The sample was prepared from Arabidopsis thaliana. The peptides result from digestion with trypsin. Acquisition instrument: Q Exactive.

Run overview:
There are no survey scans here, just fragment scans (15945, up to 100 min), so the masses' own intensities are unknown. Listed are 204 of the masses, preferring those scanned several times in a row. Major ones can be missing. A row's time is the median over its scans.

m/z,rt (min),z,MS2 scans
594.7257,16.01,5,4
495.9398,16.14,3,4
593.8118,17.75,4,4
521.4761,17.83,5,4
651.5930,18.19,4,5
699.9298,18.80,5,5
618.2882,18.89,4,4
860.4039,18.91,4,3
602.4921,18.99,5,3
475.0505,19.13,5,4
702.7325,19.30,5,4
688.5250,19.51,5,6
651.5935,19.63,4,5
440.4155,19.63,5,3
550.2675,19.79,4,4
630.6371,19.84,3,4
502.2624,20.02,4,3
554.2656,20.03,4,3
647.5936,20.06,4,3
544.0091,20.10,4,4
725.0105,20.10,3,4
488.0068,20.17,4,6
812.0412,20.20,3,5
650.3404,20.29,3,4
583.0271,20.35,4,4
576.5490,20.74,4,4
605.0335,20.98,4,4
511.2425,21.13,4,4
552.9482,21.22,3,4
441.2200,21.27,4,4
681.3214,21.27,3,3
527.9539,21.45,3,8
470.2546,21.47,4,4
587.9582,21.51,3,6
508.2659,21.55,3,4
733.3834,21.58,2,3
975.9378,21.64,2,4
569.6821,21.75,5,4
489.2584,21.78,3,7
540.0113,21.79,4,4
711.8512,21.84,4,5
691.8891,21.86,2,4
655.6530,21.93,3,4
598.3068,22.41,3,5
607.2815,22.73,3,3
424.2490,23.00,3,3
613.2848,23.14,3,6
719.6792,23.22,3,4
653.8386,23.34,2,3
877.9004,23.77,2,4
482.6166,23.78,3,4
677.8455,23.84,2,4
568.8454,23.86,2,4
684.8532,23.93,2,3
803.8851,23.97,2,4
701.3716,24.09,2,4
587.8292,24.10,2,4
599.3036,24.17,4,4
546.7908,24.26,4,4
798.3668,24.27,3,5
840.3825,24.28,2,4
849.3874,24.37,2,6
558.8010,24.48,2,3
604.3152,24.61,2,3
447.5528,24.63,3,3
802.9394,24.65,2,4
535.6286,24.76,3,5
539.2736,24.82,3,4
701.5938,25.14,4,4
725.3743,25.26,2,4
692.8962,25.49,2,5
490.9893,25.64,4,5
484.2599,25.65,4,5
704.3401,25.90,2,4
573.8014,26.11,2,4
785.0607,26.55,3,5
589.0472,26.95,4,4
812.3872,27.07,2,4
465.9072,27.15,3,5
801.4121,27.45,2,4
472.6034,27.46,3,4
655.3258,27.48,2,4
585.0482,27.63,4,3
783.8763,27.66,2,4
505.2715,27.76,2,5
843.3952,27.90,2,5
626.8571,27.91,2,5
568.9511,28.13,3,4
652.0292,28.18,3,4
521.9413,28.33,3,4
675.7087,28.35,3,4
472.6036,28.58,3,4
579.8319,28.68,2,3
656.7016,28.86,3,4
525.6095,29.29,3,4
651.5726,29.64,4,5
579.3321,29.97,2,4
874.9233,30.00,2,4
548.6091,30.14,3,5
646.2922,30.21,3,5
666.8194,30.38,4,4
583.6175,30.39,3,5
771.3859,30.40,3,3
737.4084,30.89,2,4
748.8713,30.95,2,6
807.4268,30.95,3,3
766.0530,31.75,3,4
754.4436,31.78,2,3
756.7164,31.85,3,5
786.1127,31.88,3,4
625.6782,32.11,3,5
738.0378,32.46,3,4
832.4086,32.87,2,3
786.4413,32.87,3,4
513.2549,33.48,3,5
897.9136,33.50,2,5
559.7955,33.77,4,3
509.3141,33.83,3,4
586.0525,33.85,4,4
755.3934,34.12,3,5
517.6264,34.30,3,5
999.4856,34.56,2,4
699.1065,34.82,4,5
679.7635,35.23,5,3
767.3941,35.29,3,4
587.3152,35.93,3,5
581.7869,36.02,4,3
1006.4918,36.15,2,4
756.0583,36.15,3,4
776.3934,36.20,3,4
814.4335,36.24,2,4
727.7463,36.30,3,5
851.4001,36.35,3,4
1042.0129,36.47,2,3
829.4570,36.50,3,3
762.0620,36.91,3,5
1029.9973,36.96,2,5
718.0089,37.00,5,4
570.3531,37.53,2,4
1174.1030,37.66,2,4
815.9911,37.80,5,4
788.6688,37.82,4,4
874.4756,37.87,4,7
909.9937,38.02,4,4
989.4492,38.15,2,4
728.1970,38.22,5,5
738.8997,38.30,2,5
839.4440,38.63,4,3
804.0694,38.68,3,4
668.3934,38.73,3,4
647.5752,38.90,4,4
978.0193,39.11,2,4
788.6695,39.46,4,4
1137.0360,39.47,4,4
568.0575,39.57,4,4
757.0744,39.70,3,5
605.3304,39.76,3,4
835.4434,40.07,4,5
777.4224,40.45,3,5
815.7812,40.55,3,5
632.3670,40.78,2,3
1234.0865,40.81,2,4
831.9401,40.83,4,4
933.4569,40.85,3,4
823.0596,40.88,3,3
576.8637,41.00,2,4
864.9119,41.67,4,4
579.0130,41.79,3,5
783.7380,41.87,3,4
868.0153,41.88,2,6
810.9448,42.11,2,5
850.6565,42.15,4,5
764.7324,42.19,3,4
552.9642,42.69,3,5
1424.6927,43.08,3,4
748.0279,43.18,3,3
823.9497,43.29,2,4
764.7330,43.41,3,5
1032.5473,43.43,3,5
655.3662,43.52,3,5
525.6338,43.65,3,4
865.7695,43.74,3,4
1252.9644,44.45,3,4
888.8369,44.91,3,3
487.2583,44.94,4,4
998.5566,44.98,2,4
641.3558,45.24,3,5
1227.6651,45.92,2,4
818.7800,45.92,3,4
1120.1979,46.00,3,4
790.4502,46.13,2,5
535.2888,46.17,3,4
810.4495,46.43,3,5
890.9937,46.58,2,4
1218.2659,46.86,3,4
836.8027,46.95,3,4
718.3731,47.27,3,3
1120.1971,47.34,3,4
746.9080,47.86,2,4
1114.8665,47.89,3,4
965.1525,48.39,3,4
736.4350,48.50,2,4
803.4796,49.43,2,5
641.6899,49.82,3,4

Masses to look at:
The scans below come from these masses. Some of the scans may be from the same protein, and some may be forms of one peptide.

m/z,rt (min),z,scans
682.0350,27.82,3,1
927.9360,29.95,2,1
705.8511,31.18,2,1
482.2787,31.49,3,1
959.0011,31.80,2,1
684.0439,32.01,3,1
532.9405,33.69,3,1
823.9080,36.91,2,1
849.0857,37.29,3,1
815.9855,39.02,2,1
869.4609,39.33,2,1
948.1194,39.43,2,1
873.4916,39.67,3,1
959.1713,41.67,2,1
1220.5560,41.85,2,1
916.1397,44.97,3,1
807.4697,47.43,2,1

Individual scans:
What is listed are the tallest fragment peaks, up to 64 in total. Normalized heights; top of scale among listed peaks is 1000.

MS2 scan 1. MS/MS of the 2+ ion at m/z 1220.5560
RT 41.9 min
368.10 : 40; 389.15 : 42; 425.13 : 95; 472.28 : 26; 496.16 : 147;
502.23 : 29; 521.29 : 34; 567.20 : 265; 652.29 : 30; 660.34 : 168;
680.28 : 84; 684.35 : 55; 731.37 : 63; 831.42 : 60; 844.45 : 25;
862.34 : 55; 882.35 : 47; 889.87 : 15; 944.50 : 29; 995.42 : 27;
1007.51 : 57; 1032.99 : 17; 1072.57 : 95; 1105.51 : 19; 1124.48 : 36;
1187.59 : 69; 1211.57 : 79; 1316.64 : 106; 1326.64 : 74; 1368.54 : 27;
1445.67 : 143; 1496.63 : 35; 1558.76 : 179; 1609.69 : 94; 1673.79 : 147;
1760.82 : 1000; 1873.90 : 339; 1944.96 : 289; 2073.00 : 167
Peak assignments: {"b3": 368.10, "b4": 425.13, "b5": 496.16, "y4": 521.29, "b6": 567.20, "a7": 652.29, "b7": 680.28, "y5": 684.35, "y6": 831.42, "b9": 882.35, "y7": 944.50, "b10": 995.42, "y8": 1072.57, "b11": 1124.48, "y9": 1187.59, "y10": 1316.64, "b13": 1368.54, "y11": 1445.67, "y12": 1558.76, "b15": 1609.69, "y13": 1673.79, "y14": 1760.82, "y15": 1873.90, "y16": 1944.96, "y18": 2073.00}
Peptide call: C(+39.99)SHGAAISDLEEDQLFYFQAR
Confidence: 0.70
Competing matches: another sequence or form [0.30]
Protein: Protein ABCI7, chloroplastic (ABCI7, Q9LQK7), if the peptide is right

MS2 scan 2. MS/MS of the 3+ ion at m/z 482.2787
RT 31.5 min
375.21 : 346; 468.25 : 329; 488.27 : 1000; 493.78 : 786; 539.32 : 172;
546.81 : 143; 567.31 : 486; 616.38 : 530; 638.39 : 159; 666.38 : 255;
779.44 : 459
Peak assignments: {"y3": 375.21, "b4": 468.25, "a5": 539.32, "y9²⁺": 546.81, "b5": 567.31, "y5": 616.38, "a6": 638.39, "b6": 666.38, "y6": 779.44}
Peptide call: (-17.03)-QLKDVVYKLEAR
Confidence: 0.99
Competing matches: none found
Protein: DEAD-box ATP-dependent RNA helicase 47, mitochondrial (RH47, Q8W4E1)

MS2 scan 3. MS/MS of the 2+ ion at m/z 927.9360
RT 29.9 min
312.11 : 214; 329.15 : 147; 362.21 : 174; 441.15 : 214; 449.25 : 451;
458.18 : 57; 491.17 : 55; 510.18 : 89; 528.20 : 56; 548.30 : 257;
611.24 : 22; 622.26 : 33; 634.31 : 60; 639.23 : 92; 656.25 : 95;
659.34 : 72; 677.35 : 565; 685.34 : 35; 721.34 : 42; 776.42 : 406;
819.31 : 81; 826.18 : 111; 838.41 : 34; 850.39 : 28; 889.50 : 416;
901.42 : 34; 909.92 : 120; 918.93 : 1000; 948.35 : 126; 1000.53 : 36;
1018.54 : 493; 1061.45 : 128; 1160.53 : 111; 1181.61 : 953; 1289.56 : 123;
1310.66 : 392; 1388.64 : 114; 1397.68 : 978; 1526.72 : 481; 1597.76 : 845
Peak assignments: {"b3-NH3": 312.11, "b3": 329.15, "b4": 458.18, "b5-NH3": 528.20, "y6": 548.30, "b6-H2O": 656.25, "y7-H2O": 659.34, "y7": 677.35, "y8": 776.42, "b7-H2O": 819.31, "y9": 889.50, "precursor-H2O²⁺": 918.93, "b8-H2O": 948.35, "y10-H2O": 1000.53, "y10": 1018.54, "b9-H2O": 1061.45, "b10-H2O": 1160.53, "y11": 1181.61, "b11-H2O": 1289.56, "y12": 1310.66, "b12-H2O": 1388.64, "y13": 1397.68, "y14": 1526.72, "y15": 1597.76}
Peptide call: QEAESEYELVEVSTGGK
Confidence: 0.99
Competing matches: none found
Protein: Protein ABCI7, chloroplastic (ABCI7, Q9LQK7)

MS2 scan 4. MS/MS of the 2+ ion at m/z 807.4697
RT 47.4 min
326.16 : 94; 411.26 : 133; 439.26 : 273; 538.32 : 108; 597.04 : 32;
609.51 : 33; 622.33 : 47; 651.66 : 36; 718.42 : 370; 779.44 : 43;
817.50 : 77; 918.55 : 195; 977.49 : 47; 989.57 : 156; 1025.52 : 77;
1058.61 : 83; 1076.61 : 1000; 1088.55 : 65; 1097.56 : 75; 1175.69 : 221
Peak assignments: {"b4": 439.26, "b5": 538.32, "y6": 718.42, "b8-H2O": 779.44, "y7": 817.50, "y8": 918.55, "y9": 989.57, "y10-H2O": 1058.61, "y10": 1076.61, "y11": 1175.69}
Peptide call: (-17.03)-QTILVSATVPFSVIR
Confidence: 0.90
Competing matches: none found
Protein: DEAD-box ATP-dependent RNA helicase 47, mitochondrial (RH47, Q8W4E1)

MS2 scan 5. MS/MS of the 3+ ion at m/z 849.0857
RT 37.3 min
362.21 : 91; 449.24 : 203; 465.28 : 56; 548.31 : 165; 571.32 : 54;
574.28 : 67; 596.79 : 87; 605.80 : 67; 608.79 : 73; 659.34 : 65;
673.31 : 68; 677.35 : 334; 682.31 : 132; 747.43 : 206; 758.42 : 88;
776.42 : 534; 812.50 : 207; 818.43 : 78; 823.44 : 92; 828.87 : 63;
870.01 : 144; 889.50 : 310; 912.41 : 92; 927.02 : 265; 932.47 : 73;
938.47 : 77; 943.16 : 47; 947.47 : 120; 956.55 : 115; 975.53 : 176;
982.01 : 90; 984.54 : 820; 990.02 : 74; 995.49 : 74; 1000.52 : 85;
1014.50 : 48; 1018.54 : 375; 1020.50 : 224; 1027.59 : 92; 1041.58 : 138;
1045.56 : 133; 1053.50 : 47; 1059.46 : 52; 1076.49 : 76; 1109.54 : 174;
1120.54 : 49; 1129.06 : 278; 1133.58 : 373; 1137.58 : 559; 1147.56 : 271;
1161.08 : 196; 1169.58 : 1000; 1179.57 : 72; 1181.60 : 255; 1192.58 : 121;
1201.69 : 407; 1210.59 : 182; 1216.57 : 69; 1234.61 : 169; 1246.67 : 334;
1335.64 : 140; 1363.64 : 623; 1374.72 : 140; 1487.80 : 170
Peak assignments: {"y4": 362.21, "y5": 449.24, "y6": 548.31, "b9²⁺": 574.28, "b10-H2O²⁺": 608.79, "y7-H2O": 659.34, "b11-H2O²⁺": 673.31, "y7": 677.35, "b11²⁺": 682.31, "y8-H2O": 758.42, "y8": 776.42, "b6": 818.43, "y9": 889.50, "b7": 947.47, "y10-H2O": 1000.52, "y10": 1018.54, "y20-NH3²⁺": 1120.54, "y20²⁺": 1129.06, "b9": 1147.56, "y21²⁺": 1179.57, "y11": 1181.60, "b10-H2O": 1216.57, "b10": 1234.61, "a11": 1335.64, "b11": 1363.64}
Peptide call: WTFVRQEAESEYELVEVSTGGK isolated at M+1
Confidence: 0.99
Competing matches: none found
Protein: Protein ABCI7, chloroplastic (ABCI7, Q9LQK7)

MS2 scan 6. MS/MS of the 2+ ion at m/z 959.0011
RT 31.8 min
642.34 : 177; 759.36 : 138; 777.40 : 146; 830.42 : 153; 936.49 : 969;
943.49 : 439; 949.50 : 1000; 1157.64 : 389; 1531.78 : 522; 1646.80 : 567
Peak assignments: {"y5": 642.34, "b7": 759.36, "y7": 830.42, "y8": 943.49, "precursor-H2O²⁺": 949.50, "y10": 1157.64, "y14": 1531.78, "y15": 1646.80}
Peptide call: IRDSSAETLLSTPWPSR isolated at M+1
Confidence: 0.90
Competing matches: none found
Protein: Protein ABCI7, chloroplastic (ABCI7, Q9LQK7)

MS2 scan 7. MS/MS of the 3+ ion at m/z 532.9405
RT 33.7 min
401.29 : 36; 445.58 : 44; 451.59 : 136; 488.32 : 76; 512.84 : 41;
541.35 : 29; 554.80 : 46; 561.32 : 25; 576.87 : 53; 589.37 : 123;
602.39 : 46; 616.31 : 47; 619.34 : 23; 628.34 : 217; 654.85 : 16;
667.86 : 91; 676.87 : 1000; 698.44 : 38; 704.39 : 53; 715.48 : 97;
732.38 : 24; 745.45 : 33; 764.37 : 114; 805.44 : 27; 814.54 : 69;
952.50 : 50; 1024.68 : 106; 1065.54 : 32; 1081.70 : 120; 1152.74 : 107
Peak assignments: {"y3": 401.29, "y11³⁺": 451.59, "y4": 488.32, "y9²⁺": 554.80, "y5": 589.37, "y10-H2O²⁺": 619.34, "y10²⁺": 628.34, "y11-H2O²⁺": 667.86, "y11²⁺": 676.87, "y6": 704.39, "y12-H2O²⁺": 732.38, "int PFRFTD": 764.37, "y7": 805.44}
Peptide call: DEPFRFTDTSLIR
Confidence: 0.99
Competing matches: none found
Protein: Protein ABCI7, chloroplastic (ABCI7, Q9LQK7)
Further peaks fit a co-eluting peptide: TVSGVAGPLVILDKVK, 3+, precursor 532.66. Ions: y5 602.39, y6 715.48, y7 814.54, y9 1024.68, y10 1081.70, y11 1152.74

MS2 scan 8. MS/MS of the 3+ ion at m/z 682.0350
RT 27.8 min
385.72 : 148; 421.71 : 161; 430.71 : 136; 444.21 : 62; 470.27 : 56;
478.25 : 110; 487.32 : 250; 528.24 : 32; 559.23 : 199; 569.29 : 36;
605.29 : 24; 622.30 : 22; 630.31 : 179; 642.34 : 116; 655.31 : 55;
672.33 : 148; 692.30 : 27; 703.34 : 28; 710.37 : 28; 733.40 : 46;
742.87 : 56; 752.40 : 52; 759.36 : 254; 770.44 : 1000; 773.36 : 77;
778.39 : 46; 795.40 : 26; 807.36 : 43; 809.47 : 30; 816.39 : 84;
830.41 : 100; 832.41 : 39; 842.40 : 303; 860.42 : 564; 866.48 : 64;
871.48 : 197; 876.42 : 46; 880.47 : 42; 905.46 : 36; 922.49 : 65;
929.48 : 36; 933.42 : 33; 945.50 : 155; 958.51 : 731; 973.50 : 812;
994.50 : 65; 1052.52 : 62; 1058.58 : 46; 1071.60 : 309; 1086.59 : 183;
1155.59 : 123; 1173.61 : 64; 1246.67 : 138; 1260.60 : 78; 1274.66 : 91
Peak assignments: {"y6²⁺": 385.72, "b8-H2O²⁺": 421.71, "b8²⁺": 430.71, "y4-NH3": 470.27, "b9-H2O²⁺": 478.25, "b7": 759.36, "y6": 770.44, "b8-H2O": 842.40, "b8": 860.42, "y7": 871.48, "a9": 945.50, "y8": 958.51, "b9": 973.50, "a10": 1058.58, "y9": 1071.60, "b10": 1086.59, "b11-H2O": 1155.59, "b11": 1173.61, "a12": 1246.67, "b12": 1274.66}
Peptide call: IRDSSAETLLSTPWPSRK
Confidence: 0.90
Competing matches: none found
Protein: Protein ABCI7, chloroplastic (ABCI7, Q9LQK7)

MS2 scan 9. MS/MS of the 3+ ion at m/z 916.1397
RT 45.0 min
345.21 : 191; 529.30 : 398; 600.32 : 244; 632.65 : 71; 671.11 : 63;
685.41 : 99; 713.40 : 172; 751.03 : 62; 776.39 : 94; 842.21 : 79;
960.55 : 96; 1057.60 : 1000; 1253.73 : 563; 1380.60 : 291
Peak assignments: {"y10²⁺": 529.30, "int PGFINA": 600.32, "b7": 776.39, "y9": 960.55, "y10": 1057.60, "y12": 1253.73, "b13": 1380.60}
Peptide call: IASEFDLSSGDEELPVPGFINAIPTK
Confidence: 0.60
Competing matches: another sequence or form [0.40]
Protein: Flavonol 3-O-glucosyltransferase UGT71C4 (UGT71C4, Q9LML6), if the peptide is right

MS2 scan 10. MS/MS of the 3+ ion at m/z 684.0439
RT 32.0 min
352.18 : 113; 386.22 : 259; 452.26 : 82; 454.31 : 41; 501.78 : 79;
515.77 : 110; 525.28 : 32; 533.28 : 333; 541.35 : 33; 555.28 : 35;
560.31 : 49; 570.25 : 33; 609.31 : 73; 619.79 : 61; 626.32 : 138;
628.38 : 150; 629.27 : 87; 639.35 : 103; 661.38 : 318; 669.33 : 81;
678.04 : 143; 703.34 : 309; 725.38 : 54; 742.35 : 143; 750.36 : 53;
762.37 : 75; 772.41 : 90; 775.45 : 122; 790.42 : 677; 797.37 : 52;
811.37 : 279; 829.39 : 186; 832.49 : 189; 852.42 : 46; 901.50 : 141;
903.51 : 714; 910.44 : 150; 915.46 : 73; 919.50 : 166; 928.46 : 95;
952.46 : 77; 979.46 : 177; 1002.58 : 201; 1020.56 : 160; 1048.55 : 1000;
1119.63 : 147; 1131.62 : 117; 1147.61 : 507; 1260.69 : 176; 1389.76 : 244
Peak assignments: {"y3": 386.22, "y7²⁺": 452.26, "b4": 454.31, "b10-H2O²⁺": 515.77, "y4": 533.28, "b5": 541.35, "b6": 628.38, "y5": 661.38, "precursor-H2O³⁺": 678.04, "y6-H2O": 772.41, "b7": 775.45, "y6": 790.42, "b9-H2O": 901.50, "y7": 903.51, "b9": 919.50, "y8": 1002.58, "b10": 1048.55, "a11": 1119.63, "y9": 1131.62, "b11": 1147.61, "b12": 1260.69, "b13": 1389.76}
Peptide call: RALISSFGSEVIEKFPNR
Confidence: 0.99
Competing matches: none found
Protein: Protein ABCI7, chloroplastic (ABCI7, Q9LQK7)

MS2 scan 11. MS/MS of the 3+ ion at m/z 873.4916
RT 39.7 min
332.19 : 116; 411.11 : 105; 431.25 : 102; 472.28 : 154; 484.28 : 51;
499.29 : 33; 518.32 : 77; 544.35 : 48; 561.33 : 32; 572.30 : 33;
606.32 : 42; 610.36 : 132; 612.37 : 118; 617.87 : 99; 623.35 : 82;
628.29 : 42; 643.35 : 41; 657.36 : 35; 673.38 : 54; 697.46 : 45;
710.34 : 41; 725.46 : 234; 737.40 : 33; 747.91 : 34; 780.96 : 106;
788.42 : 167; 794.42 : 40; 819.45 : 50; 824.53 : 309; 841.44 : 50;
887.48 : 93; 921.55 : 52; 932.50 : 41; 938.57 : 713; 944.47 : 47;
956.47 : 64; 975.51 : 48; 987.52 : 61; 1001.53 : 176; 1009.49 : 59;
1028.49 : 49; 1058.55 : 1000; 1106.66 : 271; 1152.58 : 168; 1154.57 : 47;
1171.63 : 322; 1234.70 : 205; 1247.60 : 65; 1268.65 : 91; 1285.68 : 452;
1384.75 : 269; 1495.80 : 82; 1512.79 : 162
Peak assignments: {"y3": 332.19, "y4": 431.25, "b5": 499.29, "b10²⁺": 518.32, "y5": 544.35, "b6": 612.37, "b12²⁺": 617.87, "int PAQVNI": 623.35, "y12²⁺": 643.35, "y6": 673.38, "a7": 697.46, "b7": 725.46, "y14-H2O²⁺": 747.91, "b15²⁺": 780.96, "y7": 788.42, "b8": 824.53, "y8": 887.48, "b9-NH3": 921.55, "b9": 938.57, "y9": 1001.53, "y10": 1058.55, "b11": 1106.66, "y11": 1171.63, "b12": 1234.70, "y12-NH3": 1268.65, "y12": 1285.68, "y13": 1384.75, "y14-NH3": 1495.80, "y14": 1512.79}
Peptide call: KIAADLLVNPAQVNIGNVDELVANK
Confidence: 0.99
Competing matches: none found
Protein: DEAD-box ATP-dependent RNA helicase 14 (RH14, Q8H136) (or a close relative)

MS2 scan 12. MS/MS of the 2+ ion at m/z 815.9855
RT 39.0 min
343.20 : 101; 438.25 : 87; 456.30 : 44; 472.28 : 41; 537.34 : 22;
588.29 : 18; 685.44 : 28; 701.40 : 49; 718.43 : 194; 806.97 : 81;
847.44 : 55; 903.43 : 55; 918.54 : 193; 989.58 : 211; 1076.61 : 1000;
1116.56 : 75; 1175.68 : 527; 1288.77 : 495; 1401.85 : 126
Compared with scan 4, this peptide measures about 17.03 Da heavier. Shared peaks include that scan's y6, y8, y9, y10 and y11.
Peak assignments: {"b3": 343.20, "y4-H2O": 456.30, "b5-H2O": 537.34, "y6-NH3": 701.40, "y6": 718.43, "precursor-H2O²⁺": 806.97, "y8": 918.54, "y9": 989.58, "y10": 1076.61, "y11": 1175.68, "y12": 1288.77, "y13": 1401.85}
Peptide call: QTILVSATVPFSVIR
Confidence: 0.99
Competing matches: none found
Protein: DEAD-box ATP-dependent RNA helicase 47, mitochondrial (RH47, Q8W4E1)

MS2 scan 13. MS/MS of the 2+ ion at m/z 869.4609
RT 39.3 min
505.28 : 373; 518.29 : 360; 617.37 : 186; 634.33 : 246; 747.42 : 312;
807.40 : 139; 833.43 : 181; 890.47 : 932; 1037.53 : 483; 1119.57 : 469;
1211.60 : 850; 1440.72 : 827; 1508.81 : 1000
Peak assignments: {"y4": 505.28, "y5": 634.33, "y6": 747.42, "y10": 1119.57, "y13": 1440.72, "b14": 1508.81}
Peptide call: ALISSFGSEVIEKFPN
Confidence: 0.90
Competing matches: none found
Protein: Protein ABCI7, chloroplastic (ABCI7, Q9LQK7)

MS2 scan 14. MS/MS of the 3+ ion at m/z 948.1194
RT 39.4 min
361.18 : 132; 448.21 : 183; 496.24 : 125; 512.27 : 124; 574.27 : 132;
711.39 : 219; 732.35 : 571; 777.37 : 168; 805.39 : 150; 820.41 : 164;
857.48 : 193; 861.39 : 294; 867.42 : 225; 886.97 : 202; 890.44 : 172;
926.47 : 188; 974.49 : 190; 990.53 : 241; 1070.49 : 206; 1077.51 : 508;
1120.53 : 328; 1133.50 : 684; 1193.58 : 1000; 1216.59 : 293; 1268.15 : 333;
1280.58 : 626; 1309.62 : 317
Peak assignments: none made
Peptide call: unknown

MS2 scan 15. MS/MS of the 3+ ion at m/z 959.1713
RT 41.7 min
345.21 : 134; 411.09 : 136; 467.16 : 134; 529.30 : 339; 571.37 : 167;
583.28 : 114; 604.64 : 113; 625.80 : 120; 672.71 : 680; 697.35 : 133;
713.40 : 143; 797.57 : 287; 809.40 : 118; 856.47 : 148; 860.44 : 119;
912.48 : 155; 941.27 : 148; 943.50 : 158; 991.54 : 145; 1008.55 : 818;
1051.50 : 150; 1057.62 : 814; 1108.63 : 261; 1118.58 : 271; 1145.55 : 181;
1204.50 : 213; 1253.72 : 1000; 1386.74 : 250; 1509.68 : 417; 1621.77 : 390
Peak assignments: {"y3": 345.21, "b5": 529.30, "b12²⁺": 625.80, "b20-NH3²⁺": 1051.50, "y10": 1057.62, "y12": 1253.72, "b15": 1621.77}
Peptide call: KIASEFDLSSGDEELPVPGFINAIPTK isolated at M+1
Confidence: 0.60
Competing matches: another sequence or form [0.40]
Protein: Flavonol 3-O-glucosyltransferase UGT71C4 (UGT71C4, Q9LML6), if the peptide is right

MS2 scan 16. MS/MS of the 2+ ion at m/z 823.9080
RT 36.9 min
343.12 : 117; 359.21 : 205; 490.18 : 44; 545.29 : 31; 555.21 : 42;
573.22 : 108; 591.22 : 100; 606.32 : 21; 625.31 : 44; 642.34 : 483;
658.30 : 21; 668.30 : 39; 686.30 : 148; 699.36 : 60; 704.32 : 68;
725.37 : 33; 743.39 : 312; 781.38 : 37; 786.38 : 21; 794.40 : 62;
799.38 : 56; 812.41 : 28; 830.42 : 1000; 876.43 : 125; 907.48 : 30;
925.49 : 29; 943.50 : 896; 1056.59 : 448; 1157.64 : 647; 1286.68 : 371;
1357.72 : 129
Peak assignments: {"b4-H2O": 343.12, "y3": 359.21, "b5": 490.18, "y4": 545.29, "b6-H2O": 573.22, "b6": 591.22, "y5-NH3": 625.31, "y5": 642.34, "b7-H2O": 686.30, "b7": 704.32, "y6-H2O": 725.37, "y6": 743.39, "b8-H2O": 799.38, "y7-H2O": 812.41, "y7": 830.42, "y8-H2O": 925.49, "y8": 943.50, "y9": 1056.59, "y10": 1157.64, "y11": 1286.68, "y12": 1357.72}
Peptide call: DSSAETLLSTPWPSR
Confidence: 0.99
Competing matches: none found
Protein: Protein ABCI7, chloroplastic (ABCI7, Q9LQK7)

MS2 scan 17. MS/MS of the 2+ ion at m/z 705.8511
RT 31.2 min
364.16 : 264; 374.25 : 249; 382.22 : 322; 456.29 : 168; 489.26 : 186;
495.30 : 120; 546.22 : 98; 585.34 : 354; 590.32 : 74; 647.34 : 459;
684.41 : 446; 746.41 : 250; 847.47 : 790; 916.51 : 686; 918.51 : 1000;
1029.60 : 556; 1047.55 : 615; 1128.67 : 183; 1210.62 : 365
Peak assignments: {"y4": 456.29, "y5": 585.34, "y6": 684.41, "y7": 847.47, "y8": 918.51, "y9": 1047.55, "y10": 1210.62}
Peptide call: EAYEAYVELAPR
Confidence: 0.99
Competing matches: none found
Protein: Flavonol 3-O-glucosyltransferase UGT71C4 (UGT71C4, Q9LML6)

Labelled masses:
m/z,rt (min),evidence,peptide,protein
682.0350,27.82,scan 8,IRDSSAETLLSTPWPSRK,ABCI7
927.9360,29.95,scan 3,QEAESEYELVEVSTGGK,ABCI7
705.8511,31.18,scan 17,EAYEAYVELAPR,UGT71C4
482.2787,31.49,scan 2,(-17.03)-QLKDVVYKLEAR,RH47
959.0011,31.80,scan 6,IRDSSAETLLSTPWPSR isolated at M+1,ABCI7
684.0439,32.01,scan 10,RALISSFGSEVIEKFPNR,ABCI7
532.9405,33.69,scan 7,DEPFRFTDTSLIR,ABCI7
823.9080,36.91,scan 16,DSSAETLLSTPWPSR,ABCI7
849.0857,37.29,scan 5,WTFVRQEAESEYELVEVSTGGK isolated at M+1,ABCI7
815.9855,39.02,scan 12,QTILVSATVPFSVIR,RH47
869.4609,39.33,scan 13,ALISSFGSEVIEKFPN,ABCI7
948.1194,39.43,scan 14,unassigned,-
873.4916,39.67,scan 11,KIAADLLVNPAQVNIGNVDELVANK,RH14 (or a close relative)
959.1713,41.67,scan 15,KIASEFDLSSGDEELPVPGFINAIPTK isolated at M+1 (uncertain),"UGT71C4, if the peptide is right"
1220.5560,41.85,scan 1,C(+39.99)SHGAAISDLEEDQLFYFQAR (uncertain),"ABCI7, if the peptide is right"
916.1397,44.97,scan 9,IASEFDLSSGDEELPVPGFINAIPTK (uncertain),"UGT71C4, if the peptide is right"
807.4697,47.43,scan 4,(-17.03)-QTILVSATVPFSVIR,RH47

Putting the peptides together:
- Scans 2, 4 and 12: 2 peptides of DEAD-box ATP-dependent RNA helicase 47, mitochondrial (RH47, Q8W4E1). These scans cover residues 314-328 and 419-430 of its 551 residues.
- Scans 3, 5, 6, 7, 8, 10, 13 and 16: 8 peptides of Protein ABCI7, chloroplastic (ABCI7, Q9LQK7). These scans cover residues 70-100, 286-307 and 444-461 of its 475 residues. Scan 1 may belong here too.